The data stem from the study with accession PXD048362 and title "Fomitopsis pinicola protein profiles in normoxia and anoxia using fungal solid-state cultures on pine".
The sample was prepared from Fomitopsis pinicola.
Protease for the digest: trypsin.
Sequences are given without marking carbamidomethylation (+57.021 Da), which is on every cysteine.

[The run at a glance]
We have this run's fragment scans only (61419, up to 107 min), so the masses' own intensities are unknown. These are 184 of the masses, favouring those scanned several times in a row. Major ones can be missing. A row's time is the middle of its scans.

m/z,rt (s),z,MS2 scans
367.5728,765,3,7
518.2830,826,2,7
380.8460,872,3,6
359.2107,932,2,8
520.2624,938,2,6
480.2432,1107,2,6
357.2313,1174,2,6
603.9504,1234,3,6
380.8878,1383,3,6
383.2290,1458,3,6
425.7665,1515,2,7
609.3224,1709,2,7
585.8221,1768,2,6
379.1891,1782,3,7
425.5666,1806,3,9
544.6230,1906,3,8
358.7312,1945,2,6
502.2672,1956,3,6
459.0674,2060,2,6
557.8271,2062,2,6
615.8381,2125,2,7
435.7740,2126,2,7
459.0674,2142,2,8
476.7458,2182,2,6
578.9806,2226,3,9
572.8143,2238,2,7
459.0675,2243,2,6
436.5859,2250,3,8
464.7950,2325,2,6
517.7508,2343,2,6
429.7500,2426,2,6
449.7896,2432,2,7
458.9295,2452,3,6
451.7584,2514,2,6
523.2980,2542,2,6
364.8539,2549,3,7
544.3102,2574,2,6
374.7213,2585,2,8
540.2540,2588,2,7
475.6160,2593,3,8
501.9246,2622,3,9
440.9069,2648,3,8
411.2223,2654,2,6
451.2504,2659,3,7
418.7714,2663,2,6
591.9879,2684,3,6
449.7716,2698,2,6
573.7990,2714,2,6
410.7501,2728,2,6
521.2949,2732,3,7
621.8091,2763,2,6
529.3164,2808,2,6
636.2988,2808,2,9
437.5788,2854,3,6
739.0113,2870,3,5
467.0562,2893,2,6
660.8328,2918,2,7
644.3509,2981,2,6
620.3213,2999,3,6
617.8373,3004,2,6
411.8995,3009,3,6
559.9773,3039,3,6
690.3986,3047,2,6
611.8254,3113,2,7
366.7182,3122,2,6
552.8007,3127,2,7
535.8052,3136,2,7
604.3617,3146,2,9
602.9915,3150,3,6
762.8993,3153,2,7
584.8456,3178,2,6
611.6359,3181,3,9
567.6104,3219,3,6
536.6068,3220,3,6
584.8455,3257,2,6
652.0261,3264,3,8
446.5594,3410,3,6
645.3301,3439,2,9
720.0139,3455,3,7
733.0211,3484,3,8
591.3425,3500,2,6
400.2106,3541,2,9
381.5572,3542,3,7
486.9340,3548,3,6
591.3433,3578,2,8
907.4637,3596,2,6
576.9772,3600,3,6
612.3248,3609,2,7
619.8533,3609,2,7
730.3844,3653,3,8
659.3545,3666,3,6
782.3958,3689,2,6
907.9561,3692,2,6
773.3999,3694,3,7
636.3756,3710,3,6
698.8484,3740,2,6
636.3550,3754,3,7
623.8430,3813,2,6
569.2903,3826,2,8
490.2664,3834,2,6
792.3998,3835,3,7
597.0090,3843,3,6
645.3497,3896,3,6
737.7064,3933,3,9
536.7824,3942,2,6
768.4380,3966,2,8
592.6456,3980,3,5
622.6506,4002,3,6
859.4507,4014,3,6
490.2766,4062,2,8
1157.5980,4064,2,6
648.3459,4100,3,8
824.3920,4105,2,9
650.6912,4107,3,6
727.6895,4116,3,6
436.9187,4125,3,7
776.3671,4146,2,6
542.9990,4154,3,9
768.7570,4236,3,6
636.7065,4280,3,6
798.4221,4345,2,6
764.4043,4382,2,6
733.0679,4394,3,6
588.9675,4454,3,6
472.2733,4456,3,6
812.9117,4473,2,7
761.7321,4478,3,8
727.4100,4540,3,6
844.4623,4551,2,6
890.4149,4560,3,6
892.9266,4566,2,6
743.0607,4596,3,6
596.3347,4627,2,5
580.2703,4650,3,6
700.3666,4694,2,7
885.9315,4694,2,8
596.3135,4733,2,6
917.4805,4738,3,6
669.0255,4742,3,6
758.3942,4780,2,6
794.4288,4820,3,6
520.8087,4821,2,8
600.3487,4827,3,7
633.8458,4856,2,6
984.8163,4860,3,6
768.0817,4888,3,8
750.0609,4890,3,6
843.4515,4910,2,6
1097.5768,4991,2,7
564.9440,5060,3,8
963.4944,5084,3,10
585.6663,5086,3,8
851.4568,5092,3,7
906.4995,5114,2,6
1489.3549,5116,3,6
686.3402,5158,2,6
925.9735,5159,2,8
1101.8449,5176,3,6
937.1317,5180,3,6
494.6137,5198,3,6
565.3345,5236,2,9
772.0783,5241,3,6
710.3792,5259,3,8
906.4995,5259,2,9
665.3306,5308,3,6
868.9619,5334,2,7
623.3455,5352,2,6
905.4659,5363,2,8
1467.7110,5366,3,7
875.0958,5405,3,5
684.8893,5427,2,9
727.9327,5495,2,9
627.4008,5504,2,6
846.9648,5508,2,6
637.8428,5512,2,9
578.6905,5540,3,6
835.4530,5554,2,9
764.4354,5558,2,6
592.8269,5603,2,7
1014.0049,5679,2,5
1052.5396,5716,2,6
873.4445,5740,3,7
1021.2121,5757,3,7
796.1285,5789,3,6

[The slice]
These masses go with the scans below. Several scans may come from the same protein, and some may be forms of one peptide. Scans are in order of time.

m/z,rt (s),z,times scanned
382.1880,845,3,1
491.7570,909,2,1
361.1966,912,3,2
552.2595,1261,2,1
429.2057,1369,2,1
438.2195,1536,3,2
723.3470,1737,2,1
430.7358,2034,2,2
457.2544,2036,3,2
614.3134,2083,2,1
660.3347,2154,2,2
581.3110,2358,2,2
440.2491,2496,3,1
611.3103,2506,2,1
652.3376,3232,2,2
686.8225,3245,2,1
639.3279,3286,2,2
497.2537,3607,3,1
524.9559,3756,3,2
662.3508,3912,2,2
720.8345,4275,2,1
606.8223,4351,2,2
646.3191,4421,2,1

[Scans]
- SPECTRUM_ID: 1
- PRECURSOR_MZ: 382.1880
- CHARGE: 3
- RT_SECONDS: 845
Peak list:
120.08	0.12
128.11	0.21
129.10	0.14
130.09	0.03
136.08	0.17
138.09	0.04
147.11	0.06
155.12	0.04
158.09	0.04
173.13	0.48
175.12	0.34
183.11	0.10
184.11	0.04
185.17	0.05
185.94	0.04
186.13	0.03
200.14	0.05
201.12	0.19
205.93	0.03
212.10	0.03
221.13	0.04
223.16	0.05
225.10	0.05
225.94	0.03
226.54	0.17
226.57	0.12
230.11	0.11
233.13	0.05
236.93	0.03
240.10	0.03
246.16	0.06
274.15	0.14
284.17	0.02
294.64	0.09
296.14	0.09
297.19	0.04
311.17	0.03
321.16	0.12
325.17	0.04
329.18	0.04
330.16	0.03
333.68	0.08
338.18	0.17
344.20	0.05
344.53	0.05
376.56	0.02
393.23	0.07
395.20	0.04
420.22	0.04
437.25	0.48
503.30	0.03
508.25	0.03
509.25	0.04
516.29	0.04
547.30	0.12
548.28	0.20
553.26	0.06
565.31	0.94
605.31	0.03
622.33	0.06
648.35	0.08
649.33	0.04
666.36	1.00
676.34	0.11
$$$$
Marked peaks: 175.12 (y1 +R); 246.16 (y2 +A); 393.23 (y3 +F); 508.25 (y4 +D); 225.10 (b2 +SH); 296.14 (b3 +A); 395.20 (b4 +V); 509.25 (b5 +N); 158.09 (y1-NH3); 120.08 (Imm-F)
Best match: SHAVNQDFAR [90%]

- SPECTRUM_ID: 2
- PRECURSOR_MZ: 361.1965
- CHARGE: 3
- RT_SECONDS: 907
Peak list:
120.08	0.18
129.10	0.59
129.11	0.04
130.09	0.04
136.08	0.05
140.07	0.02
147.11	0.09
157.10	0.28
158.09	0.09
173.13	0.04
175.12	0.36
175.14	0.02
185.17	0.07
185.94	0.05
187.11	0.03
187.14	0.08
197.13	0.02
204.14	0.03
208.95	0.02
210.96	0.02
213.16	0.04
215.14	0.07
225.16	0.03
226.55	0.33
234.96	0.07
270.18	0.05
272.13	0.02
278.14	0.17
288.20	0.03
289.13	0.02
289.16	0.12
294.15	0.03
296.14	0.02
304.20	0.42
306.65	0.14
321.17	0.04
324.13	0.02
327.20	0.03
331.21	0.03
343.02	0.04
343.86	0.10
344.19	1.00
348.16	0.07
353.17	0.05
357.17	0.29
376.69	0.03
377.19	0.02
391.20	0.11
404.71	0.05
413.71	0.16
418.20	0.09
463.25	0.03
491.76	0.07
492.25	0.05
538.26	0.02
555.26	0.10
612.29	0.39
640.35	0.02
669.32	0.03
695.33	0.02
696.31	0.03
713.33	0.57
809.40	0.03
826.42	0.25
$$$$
Marked peaks: 175.12 (y1 +R); 289.16 (y2 +N); 418.20 (y3 +E); 555.26 (y4 +H); 278.14 (y4^2); 612.29 (y5 +G); 306.65 (y5^2); 713.33 (y6 +T); 357.17 (y6^2); 826.42 (y7 +L); 413.71 (y7^2); 463.25 (y8^2 +V); 491.76 (y9^2 +G); 157.10 (b2 +VG); 158.09 (y1-NH3); 272.13 (y2-NH3); 695.33 (y6-H2O); 696.31 (y6-NH3); 348.16 (y6-H2O^2); 809.40 (y7-NH3); 404.71 (y7-H2O^2); 129.10 (a2); 185.17 (internal-VL-CO); 187.14 (internal-LT-CO); 197.13 (internal-LT-H2O); 213.16 (internal-VL); 215.14 (internal-LT); 270.18 (internal-GVL); 296.14 (internal-TGH); 324.13 (internal-GHE); 129.11 (Imm-R)
Best match: VGVLTGHENR [99%]

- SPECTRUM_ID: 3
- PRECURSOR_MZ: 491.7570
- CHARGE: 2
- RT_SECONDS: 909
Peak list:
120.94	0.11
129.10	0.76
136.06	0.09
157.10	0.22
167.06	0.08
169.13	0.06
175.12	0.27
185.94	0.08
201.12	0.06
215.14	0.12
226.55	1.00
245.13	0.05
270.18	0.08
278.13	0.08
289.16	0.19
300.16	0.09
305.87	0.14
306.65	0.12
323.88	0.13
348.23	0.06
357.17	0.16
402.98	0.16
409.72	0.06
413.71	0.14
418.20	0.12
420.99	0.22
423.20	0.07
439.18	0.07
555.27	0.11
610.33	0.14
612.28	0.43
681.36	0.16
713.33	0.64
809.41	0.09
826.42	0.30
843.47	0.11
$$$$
Against scan 2, the neutral mass is about 99.07 Da lighter. The peaks in common include scan 2's y4, y4^2, y5, y5^2, y6, y6^2, y7 and y7^2.
Marked peaks: 175.12 (y1 +R); 289.16 (y2 +N); 418.20 (y3 +E); 555.27 (y4 +H); 278.13 (y4^2); 612.28 (y5 +G); 306.65 (y5^2); 713.33 (y6 +T); 357.17 (y6^2); 826.42 (y7 +L); 413.71 (y7^2); 157.10 (b2 +GV); 270.18 (b3 +L); 129.10 (a2); 215.14 (internal-LT)
Best match: GVLTGHENR [99%]

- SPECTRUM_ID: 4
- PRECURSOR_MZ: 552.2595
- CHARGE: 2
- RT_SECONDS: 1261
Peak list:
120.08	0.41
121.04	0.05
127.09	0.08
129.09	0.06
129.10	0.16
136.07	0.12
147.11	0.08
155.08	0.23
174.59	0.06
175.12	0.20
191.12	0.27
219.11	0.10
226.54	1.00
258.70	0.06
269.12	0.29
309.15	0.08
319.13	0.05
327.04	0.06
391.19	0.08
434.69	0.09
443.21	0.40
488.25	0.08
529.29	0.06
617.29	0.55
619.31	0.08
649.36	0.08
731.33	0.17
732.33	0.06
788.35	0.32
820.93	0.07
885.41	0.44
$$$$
Marked peaks: 175.12 (y1 +R); 391.19 (y3 +TD); 617.29 (y5 +PE); 309.15 (y5^2); 731.33 (y6 +N); 788.35 (y7 +G); 885.41 (y8 +P); 443.21 (y8^2); 219.11 (b2 +FA); 434.69 (y8-NH3^2); 191.12 (a2); 127.09 (internal-PG-CO); 155.08 (internal-PG); 269.12 (internal-PGN); 120.08 (Imm-F)
Best match: FAPGNPETDR [99%]

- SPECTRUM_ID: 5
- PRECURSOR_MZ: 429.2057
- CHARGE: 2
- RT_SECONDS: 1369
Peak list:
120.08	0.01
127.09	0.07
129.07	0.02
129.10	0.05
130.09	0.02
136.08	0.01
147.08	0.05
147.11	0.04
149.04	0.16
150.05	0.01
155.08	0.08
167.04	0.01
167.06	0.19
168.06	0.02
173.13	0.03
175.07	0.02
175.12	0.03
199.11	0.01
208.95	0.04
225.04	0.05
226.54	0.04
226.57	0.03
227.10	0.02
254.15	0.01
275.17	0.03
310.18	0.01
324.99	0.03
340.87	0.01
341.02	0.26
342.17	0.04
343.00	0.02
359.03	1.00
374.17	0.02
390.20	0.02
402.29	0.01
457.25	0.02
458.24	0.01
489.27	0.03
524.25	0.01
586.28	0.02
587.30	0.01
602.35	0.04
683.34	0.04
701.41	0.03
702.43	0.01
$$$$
Marked peaks: 147.11 (y1 +K); 310.18 (y2 +Y); 457.25 (y3 +F); 586.28 (y4 +E); 683.34 (y5 +P); 342.17 (y5^2); 175.07 (b2 +SS); 129.10 (y1-H2O); 130.09 (y1-NH3); 147.08 (a2); 120.08 (Imm-F); 136.08 (Imm-Y)
Best match: SSPEFYK [90%]

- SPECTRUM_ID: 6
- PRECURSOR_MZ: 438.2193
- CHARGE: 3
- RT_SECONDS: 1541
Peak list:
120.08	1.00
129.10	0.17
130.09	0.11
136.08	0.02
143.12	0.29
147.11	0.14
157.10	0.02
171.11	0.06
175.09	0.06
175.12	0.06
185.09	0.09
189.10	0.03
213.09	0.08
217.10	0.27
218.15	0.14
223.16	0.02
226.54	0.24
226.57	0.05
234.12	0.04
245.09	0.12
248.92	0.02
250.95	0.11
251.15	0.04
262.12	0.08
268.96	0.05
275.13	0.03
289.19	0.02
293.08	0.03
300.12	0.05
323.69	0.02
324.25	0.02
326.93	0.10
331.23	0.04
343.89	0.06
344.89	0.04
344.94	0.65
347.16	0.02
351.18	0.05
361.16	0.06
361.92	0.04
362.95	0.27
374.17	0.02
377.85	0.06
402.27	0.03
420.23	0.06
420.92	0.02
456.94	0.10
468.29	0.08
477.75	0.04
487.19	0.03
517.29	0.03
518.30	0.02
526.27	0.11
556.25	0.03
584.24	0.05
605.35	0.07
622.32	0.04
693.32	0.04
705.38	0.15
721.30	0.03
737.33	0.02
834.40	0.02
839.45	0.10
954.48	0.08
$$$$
Marked peaks: 147.11 (y1 +K); 218.15 (y2 +A); 331.23 (y3 +L); 468.29 (y4 +H); 605.35 (y5 +H); 839.45 (y7 +SF); 420.23 (y7^2); 954.48 (y8 +D); 477.75 (y8^2); 526.27 (y9^2 +P); 351.18 (y9^3); 262.12 (b2 +FN); 129.10 (y1-H2O); 130.09 (y1-NH3); 245.09 (b2-NH3); 234.12 (a2); 300.12 (internal-PDS); 487.19 (internal-DSFH); 584.24 (internal-PDSFH); 120.08 (Imm-F)
Best match: FNPDSFHHLAK [99%]

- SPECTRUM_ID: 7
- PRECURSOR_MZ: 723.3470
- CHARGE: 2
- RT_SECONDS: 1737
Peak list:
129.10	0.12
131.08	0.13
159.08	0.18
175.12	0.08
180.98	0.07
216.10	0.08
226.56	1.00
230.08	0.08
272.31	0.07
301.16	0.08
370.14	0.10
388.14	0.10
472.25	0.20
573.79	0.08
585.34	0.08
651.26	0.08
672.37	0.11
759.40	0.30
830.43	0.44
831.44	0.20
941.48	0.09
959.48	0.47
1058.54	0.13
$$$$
Marked peaks: 175.12 (y1 +R); 472.25 (y4 +PAE); 585.34 (y5 +L); 672.37 (y6 +S); 759.40 (y7 +S); 830.43 (y8 +A); 959.48 (y9 +E); 1058.54 (y10 +V); 159.08 (b2 +SA); 216.10 (b3 +G); 388.14 (b5 +GD); 941.48 (y9-H2O); 370.14 (b5-H2O); 131.08 (a2); 230.08 (internal-GGD)
Best match: SAGGDVEASSLPAER [99%]

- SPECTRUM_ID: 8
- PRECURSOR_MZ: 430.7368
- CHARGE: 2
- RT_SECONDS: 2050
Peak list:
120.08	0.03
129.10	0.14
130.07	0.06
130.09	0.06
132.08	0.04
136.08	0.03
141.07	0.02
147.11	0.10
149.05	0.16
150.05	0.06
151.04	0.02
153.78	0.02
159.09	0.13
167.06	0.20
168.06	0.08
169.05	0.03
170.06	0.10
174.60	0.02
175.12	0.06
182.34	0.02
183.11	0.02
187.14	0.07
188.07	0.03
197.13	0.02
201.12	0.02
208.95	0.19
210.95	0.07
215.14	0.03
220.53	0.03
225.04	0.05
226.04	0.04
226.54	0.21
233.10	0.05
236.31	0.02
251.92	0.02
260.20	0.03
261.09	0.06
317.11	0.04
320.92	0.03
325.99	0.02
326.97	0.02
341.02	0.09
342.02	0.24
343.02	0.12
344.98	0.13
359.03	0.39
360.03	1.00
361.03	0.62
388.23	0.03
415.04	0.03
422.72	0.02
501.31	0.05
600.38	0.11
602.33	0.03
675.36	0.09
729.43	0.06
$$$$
Marked peaks: 175.12 (y1 +R); 388.23 (y3 +NV); 501.31 (y4 +I); 600.38 (y5 +V); 729.43 (y6 +E); 261.09 (b2 +ME); 233.10 (a2)
Best match: MEVINVR [90%]

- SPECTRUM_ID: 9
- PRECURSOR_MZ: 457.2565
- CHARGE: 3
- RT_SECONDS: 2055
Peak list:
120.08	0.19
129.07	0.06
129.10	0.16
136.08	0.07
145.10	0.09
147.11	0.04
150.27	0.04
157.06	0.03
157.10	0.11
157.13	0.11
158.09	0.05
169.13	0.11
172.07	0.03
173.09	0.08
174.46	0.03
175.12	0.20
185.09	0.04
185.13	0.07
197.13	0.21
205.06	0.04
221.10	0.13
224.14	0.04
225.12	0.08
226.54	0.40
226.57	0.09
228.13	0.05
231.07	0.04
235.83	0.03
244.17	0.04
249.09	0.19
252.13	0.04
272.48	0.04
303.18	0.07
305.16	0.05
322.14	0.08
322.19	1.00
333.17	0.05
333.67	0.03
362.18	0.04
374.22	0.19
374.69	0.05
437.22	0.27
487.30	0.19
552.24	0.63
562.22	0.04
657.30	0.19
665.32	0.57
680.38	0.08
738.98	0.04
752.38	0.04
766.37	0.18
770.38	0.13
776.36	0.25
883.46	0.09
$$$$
Marked peaks: 175.12 (y1 +R); 303.18 (y3 +GA); 374.22 (y4 +A); 487.30 (y5 +L); 657.30 (b5); 770.38 (b6 +L); 883.46 (b7 +L); 158.09 (y1-NH3); 752.38 (b6-H2O)
Best match: QRQEDLLLAGAR [99%]

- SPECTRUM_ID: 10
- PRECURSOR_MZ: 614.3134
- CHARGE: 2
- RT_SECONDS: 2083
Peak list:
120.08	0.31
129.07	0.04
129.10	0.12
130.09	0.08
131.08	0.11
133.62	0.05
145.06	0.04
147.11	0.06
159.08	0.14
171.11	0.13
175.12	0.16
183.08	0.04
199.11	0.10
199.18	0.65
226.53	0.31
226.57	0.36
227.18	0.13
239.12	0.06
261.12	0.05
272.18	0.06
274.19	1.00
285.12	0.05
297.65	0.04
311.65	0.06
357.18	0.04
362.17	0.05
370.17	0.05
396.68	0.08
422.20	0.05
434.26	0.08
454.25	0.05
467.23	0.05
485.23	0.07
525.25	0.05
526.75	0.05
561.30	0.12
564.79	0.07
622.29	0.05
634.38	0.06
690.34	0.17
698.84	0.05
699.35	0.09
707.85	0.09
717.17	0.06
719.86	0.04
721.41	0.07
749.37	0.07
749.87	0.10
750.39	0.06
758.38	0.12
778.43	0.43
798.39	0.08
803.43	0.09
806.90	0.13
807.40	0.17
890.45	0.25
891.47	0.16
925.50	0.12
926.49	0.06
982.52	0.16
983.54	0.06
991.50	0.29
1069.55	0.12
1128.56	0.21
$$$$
Marked peaks: 147.11 (y1 +K); 434.26 (y4 +STV); 634.38 (y6 +SL); 721.41 (y7 +S); 778.43 (y8 +G); 925.50 (y9 +F); 982.52 (y10 +G); 1069.55 (y11 +S); 159.08 (b2 +AS); 129.10 (y1-H2O); 130.09 (y1-NH3); 454.25 (y9-H2O^2); 285.12 (b4-H2O); 131.08 (a2); 120.08 (Imm-F)
Best match: ASSGFGSSLSTVK [99%]
Likely co-fragmented peptide: LIPTGTQHTSIETADVR/3 at m/z 613.66, with 175.12 (y1); 227.18 (b2); 274.19 (y2); 561.30 (y5); 690.34 (y6); 803.43 (y7); 890.45 (y8); 991.50 (y9); 1128.56 (y10)

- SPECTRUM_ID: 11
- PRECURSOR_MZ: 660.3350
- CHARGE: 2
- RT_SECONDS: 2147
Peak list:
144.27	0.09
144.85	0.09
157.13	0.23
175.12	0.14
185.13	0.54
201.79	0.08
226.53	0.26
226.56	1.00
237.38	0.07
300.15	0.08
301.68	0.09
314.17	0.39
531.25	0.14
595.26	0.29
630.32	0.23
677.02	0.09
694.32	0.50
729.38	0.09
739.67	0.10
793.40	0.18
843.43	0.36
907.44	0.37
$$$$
Marked peaks: 175.12 (y1 +R); 595.26 (y5); 694.32 (y6 +V); 793.40 (y7 +V); 907.44 (y8 +N); 185.13 (b2 +IA); 314.17 (b3 +E); 531.25 (y5-CH4SO); 630.32 (y6-CH4SO); 843.43 (y8-CH4SO); 157.13 (a2); 300.15 (internal-AEV)
Best match: IAEVNVVSAM[Oxidation]DR [99%]

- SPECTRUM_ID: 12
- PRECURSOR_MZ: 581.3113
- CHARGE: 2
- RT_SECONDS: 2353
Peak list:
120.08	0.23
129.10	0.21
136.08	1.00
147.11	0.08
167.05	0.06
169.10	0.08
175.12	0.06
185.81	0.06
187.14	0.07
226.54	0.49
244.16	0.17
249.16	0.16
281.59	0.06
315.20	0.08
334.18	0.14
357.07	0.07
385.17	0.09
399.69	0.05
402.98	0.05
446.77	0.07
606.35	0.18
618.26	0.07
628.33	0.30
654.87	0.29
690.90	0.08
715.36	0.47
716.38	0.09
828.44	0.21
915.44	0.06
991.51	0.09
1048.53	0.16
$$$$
Marked peaks: 147.11 (y1 +K); 244.16 (y2 +P); 315.20 (y3 +A); 628.33 (y6 +PSE); 715.36 (y7 +S); 828.44 (y8 +L); 991.51 (y9 +Y); 1048.53 (y10 +G); 334.18 (b3 +LGY); 129.10 (y1-H2O); 169.10 (internal-AP); 385.17 (internal-PSEA); 136.08 (Imm-Y)
Best match: LGYLSPSEAPK [99%]

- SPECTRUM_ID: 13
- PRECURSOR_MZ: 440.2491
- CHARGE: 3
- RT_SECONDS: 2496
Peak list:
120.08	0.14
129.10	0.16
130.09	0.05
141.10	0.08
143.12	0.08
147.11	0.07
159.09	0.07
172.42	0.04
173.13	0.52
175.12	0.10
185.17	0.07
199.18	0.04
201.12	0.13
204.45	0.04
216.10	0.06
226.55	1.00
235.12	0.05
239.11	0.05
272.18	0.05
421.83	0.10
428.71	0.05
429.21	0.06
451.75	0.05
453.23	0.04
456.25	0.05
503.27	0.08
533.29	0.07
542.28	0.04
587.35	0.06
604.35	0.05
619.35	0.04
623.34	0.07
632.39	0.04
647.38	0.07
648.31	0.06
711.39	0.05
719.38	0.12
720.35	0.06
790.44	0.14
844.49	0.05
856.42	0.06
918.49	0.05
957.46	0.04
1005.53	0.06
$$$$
Marked peaks: 147.11 (y1 +K); 790.44 (y7); 918.49 (y8 +Q); 1005.53 (y9 +S); 503.27 (y9^2); 201.12 (b2 +SL); 129.10 (y1-H2O); 130.09 (y1-NH3); 173.13 (a2)
Best match: SLISQASSELRK [90%]

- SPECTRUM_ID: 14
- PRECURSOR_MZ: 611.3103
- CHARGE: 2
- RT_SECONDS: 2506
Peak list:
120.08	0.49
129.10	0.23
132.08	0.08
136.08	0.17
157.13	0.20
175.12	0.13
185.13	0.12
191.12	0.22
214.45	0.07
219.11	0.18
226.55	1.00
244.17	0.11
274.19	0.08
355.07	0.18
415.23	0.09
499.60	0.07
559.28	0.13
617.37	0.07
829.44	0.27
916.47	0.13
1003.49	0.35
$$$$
Marked peaks: 175.12 (y1 +R); 617.37 (y5); 829.44 (y7 +PD); 415.23 (y7^2); 916.47 (y8 +S); 1003.49 (y9 +S); 219.11 (b2 +FA); 191.12 (a2); 120.08 (Imm-F)
Best match: FASSPDVETLR [99%]

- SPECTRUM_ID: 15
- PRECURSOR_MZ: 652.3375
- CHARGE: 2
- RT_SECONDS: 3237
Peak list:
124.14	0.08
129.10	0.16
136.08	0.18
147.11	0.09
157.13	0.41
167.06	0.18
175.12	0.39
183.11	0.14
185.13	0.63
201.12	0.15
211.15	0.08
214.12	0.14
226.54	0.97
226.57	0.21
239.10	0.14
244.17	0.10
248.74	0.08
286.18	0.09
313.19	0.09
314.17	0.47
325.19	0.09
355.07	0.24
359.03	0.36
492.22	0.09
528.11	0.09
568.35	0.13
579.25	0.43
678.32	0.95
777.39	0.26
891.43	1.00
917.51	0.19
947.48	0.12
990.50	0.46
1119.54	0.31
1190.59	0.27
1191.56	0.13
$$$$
Relative to scan 11, this peptide measures about 16.00 Da lighter. Shared peaks include that scan's b2, b3 and y1. Moved by the same mass: scan 11's y5 to 579.25, y6 to 678.32, y7 to 777.39, y8 to 891.43.
Marked peaks: 175.12 (y1 +R); 492.22 (y4 +AMD); 579.25 (y5 +S); 678.32 (y6 +V); 777.39 (y7 +V); 891.43 (y8 +N); 990.50 (y9 +V); 1119.54 (y10 +E); 1190.59 (y11 +A); 185.13 (b2 +IA); 314.17 (b3 +E); 157.13 (a2); 286.18 (a3); 214.12 (internal-VN)
Best match: IAEVNVVSAMDR [99%]

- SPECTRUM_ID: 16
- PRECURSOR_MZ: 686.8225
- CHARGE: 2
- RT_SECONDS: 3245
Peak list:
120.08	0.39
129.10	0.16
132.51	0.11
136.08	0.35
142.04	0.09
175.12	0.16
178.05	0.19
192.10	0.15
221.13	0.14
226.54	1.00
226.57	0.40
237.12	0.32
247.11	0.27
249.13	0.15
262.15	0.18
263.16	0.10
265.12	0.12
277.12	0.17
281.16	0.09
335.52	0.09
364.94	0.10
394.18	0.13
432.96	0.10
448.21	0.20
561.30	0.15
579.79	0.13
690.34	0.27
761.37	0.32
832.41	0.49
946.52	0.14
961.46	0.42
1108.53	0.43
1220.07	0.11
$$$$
Marked peaks: 175.12 (y1 +R); 262.15 (y2 +S); 448.21 (y4 +GE); 561.30 (y5 +L); 690.34 (y6 +E); 761.37 (y7 +A); 832.41 (y8 +A); 961.46 (y9 +E); 1108.53 (y10 +F); 265.12 (b2 +YT); 247.11 (b2-H2O); 394.18 (b3-H2O); 237.12 (a2); 277.12 (internal-FE); 120.08 (Imm-F); 136.08 (Imm-Y)
Best match: YTFEAAELGESR [99%]

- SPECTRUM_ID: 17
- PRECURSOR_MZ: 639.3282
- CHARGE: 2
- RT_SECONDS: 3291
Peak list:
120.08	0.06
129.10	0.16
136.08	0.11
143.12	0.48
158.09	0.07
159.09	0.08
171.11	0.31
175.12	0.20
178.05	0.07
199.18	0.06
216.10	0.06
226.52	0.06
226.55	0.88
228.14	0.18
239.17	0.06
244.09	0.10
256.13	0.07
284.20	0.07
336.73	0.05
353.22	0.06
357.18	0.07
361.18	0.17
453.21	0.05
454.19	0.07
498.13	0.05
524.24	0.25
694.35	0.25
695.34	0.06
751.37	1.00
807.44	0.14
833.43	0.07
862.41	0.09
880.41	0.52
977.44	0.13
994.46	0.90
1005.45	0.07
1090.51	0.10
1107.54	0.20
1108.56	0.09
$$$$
Marked peaks: 175.12 (y1 +R); 361.18 (y3 +GE); 524.24 (y4 +Y); 694.35 (y6 +GL); 751.37 (y7 +G); 880.41 (y8 +E); 994.46 (y9 +N); 1107.54 (y10 +L); 171.11 (b2 +GL); 284.20 (b3 +L); 158.09 (y1-NH3); 862.41 (y8-H2O); 977.44 (y9-NH3); 1090.51 (y10-NH3); 143.12 (a2); 216.10 (internal-NE-CO); 228.14 (internal-LN); 244.09 (internal-NE); 357.18 (internal-LNE); 136.08 (Imm-Y)
Best match: GLLNEGGLYGER [99%]

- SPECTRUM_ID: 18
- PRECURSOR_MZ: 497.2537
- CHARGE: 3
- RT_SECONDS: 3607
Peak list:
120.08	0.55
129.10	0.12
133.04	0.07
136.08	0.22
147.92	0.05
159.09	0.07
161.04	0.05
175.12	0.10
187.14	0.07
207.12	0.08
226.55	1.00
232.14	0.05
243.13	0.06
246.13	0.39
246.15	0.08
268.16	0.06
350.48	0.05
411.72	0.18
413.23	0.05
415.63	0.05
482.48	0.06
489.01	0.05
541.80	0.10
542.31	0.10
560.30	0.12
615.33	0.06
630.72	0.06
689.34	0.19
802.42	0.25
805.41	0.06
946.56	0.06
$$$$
Marked peaks: 175.12 (y1 +R); 413.23 (y3 +HT); 207.12 (y3^2); 560.30 (y4 +F); 689.34 (y5 +E); 802.42 (y6 +L); 133.04 (a1); 246.13 (a2); 243.13 (internal-IE); 120.08 (Imm-F)
Best match: CIEATILEFHTR [90%]

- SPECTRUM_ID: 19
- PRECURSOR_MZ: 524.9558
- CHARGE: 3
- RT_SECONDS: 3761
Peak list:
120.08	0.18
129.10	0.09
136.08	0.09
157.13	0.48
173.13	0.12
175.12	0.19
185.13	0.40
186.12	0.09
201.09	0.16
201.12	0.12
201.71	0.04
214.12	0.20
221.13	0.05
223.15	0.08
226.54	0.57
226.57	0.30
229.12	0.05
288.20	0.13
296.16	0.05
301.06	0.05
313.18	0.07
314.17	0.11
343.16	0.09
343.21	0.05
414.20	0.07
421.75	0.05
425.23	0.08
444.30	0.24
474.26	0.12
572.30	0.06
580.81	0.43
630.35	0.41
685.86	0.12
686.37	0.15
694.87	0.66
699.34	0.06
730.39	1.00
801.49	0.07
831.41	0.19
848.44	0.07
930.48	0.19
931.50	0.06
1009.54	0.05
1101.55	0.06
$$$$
Relative to scan 15, this peptide measures about 269.19 Da heavier. The peaks in common include scan 15's b2, b3 and y1. Shifted by that mass: that scan's y5 to 848.44 (y7 here).
Marked peaks: 175.12 (y1 +R); 288.20 (y2 +L); 444.30 (y3 +R); 848.44 (y7); 474.26 (y8^2 +V); 580.81 (y10^2 +NV); 630.35 (y11^2 +V); 694.87 (y12^2 +E); 730.39 (y13^2 +A); 185.13 (b2 +IA); 314.17 (b3 +E); 831.41 (y7-NH3); 930.48 (y8-NH3); 572.30 (y10-NH3^2); 685.86 (y12-H2O^2); 686.37 (y12-NH3^2); 296.16 (b3-H2O); 157.13 (a2); 186.12 (internal-VN-CO); 201.09 (internal-AE); 201.12 (internal-EV-CO); 214.12 (internal-VN); 229.12 (internal-EV); 313.18 (internal-VNV); 343.16 (internal-EVN); 414.20 (internal-AEVN)
Best match: IAEVNVVSAMDRLR [99%]

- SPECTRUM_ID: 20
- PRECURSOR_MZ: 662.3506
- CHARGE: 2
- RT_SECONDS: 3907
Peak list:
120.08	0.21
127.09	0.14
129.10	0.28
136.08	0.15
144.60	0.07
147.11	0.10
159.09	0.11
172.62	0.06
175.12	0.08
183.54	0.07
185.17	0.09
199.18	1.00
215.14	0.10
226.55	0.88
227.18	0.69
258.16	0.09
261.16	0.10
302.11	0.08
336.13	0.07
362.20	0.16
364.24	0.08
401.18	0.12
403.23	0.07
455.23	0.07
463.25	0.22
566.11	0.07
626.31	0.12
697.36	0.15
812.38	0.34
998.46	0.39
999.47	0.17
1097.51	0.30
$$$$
Marked peaks: 147.11 (y1 +K); 261.16 (y2 +N); 362.20 (y3 +T); 463.25 (y4 +T); 626.31 (y5 +Y); 697.36 (y6 +A); 812.38 (y7 +D); 998.46 (y8 +W); 1097.51 (y9 +V); 227.18 (b2 +LI); 129.10 (y1-H2O); 199.18 (a2); 302.11 (internal-WD); 401.18 (internal-VWD); 136.08 (Imm-Y); 159.09 (Imm-W)
Best match: LIVWDAYTTNK [99%]

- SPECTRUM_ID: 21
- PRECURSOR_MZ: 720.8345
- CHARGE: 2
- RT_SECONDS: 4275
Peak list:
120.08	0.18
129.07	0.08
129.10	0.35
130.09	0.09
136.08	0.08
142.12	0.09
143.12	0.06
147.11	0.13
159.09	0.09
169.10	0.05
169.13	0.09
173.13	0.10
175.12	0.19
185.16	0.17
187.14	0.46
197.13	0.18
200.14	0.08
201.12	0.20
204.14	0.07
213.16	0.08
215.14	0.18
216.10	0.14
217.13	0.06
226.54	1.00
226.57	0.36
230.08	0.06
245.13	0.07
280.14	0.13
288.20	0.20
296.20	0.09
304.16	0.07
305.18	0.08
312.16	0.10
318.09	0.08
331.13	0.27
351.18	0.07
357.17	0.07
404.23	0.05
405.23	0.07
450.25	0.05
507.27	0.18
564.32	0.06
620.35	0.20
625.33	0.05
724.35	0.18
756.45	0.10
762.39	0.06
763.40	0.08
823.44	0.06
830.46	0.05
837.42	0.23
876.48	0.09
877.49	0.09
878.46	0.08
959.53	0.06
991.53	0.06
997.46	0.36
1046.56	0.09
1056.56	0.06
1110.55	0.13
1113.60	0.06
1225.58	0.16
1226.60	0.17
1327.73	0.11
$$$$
Marked peaks: 175.12 (y1 +R); 304.16 (y2 +E); 564.32 (y4 +FI); 724.35 (y5 +C); 837.42 (y6 +L); 997.46 (y7 +C); 1110.55 (y8 +L); 1225.58 (y9 +D); 216.10 (b2 +TN); 331.13 (b3 +D); 120.08 (Imm-F)
Best match: TNDLCLCFIER [99%]

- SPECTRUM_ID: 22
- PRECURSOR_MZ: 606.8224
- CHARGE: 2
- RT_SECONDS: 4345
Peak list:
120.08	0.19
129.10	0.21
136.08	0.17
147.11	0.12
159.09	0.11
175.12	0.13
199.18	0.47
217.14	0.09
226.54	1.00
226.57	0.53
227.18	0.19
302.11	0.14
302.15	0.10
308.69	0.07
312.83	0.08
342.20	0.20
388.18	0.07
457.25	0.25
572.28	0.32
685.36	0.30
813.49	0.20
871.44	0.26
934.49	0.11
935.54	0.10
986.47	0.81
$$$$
Marked peaks: 175.12 (y1 +R); 457.25 (y4 +ANP); 572.28 (y5 +D); 685.36 (y6 +L); 871.44 (y7 +W); 986.47 (y8 +D); 227.18 (b2 +LI); 342.20 (b3 +D); 199.18 (a2); 302.11 (internal-DW); 159.09 (Imm-W)
Best match: LIDWLDANPR [99%]

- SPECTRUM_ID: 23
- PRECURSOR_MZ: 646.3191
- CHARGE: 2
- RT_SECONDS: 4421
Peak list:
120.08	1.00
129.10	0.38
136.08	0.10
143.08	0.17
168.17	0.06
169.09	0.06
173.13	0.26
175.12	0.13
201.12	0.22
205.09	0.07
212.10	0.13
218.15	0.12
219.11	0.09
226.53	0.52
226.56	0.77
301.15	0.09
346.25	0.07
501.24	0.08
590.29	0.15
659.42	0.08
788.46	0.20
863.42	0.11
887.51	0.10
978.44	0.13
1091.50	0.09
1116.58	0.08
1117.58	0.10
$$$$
Marked peaks: 175.12 (y1 +R); 590.29 (y5); 863.42 (y7 +CI); 978.44 (y8 +D); 1091.50 (y9 +L); 201.12 (b2 +SI); 173.13 (a2)
Best match: SILDCIVDNSR [99%]

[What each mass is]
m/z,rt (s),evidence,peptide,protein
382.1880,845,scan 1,SHAVNQDFAR,Nucleoporin Nup186/Nup192/Nup205 (S8EYE5)
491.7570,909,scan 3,GVLTGHENR,G-protein beta subunit (A0A165T4Z8)
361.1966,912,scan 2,VGVLTGHENR,G-protein beta subunit (A0A165T4Z8)
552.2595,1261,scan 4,FAPGNPETDR,Nucleoporin Nup186/Nup192/Nup205 (S8EYE5)
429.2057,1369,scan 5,SSPEFYK,beta-galactosidase (S8EYH2)
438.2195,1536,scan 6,FNPDSFHHLAK,Carbonic anhydrase (S8E6G8)
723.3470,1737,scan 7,SAGGDVEASSLPAER,Nucleoporin Nup186/Nup192/Nup205 (S8EYE5)
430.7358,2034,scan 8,MEVINVR,Nucleoporin Nup186/Nup192/Nup205 (S8EYE5)
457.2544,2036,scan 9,QRQEDLLLAGAR,Nucleoporin Nup186/Nup192/Nup205 (S8EYE5)
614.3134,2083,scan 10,ASSGFGSSLSTVK,Nucleoporin Nup186/Nup192/Nup205 (S8EYE5)
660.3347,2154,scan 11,IAEVNVVSAM[Oxidation]DR,Carbonic anhydrase (S8E6G8)
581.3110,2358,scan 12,LGYLSPSEAPK,Nucleoporin Nup186/Nup192/Nup205 (S8EYE5)
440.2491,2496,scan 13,SLISQASSELRK,Nucleoporin Nup186/Nup192/Nup205 (S8EYE5)
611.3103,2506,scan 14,FASSPDVETLR,Nucleoporin Nup186/Nup192/Nup205 (S8EYE5)
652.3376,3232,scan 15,IAEVNVVSAMDR,Carbonic anhydrase (S8E6G8)
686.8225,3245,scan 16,YTFEAAELGESR,Nucleoporin Nup186/Nup192/Nup205 (S8EYE5)
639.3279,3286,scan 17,GLLNEGGLYGER,beta-galactosidase (S8EYH2)
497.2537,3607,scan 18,CIEATILEFHTR,Nucleoporin Nup186/Nup192/Nup205 (S8EYE5)
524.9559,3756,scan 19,IAEVNVVSAMDRLR,Carbonic anhydrase (S8E6G8)
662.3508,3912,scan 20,LIVWDAYTTNK,G-protein beta subunit (A0A165T4Z8)
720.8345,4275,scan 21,TNDLCLCFIER,Nucleoporin Nup186/Nup192/Nup205 (S8EYE5)
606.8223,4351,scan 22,LIDWLDANPR,Nucleoporin Nup186/Nup192/Nup205 (S8EYE5)
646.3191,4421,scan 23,SILDCIVDNSR,Nucleoporin Nup186/Nup192/Nup205 (S8EYE5)

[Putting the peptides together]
- Scans 1, 4, 7, 8, 9, 10, 12, 13, 14, 16, 18, 21, 22 and 23: 14 peptides of Nucleoporin Nup186/Nup192/Nup205 (FOMPIDRAFT_1019944, S8EYE5, Fomitopsis schrenkii). These scans cover residues 66-75, 110-121, 131-142, 239-259, 418-429, 432-443, 461-470, 731-750, 843-853, 1479-1493, 1500-1510 and 2035-2045 of its 2108 residues.
- Scans 2, 3 and 20: 3 peptides of G-protein beta subunit (DAEQUDRAFT_685327, A0A165T4Z8, Daedalea quercina). These scans cover residues 88-98 and 315-324 of its 350 residues.
- Scans 5 and 17: 2 peptides of beta-galactosidase (FOMPIDRAFT_1152995, S8EYH2, Fomitopsis schrenkii). These scans cover residues 397-403 and 862-873 of its 1015 residues.
- Scans 6, 11, 15 and 19: 3 peptides of Carbonic anhydrase (FOMPIDRAFT_1125160, S8E6G8, Fomitopsis schrenkii). These scans cover residues 26-36 and 146-159 of its 217 residues.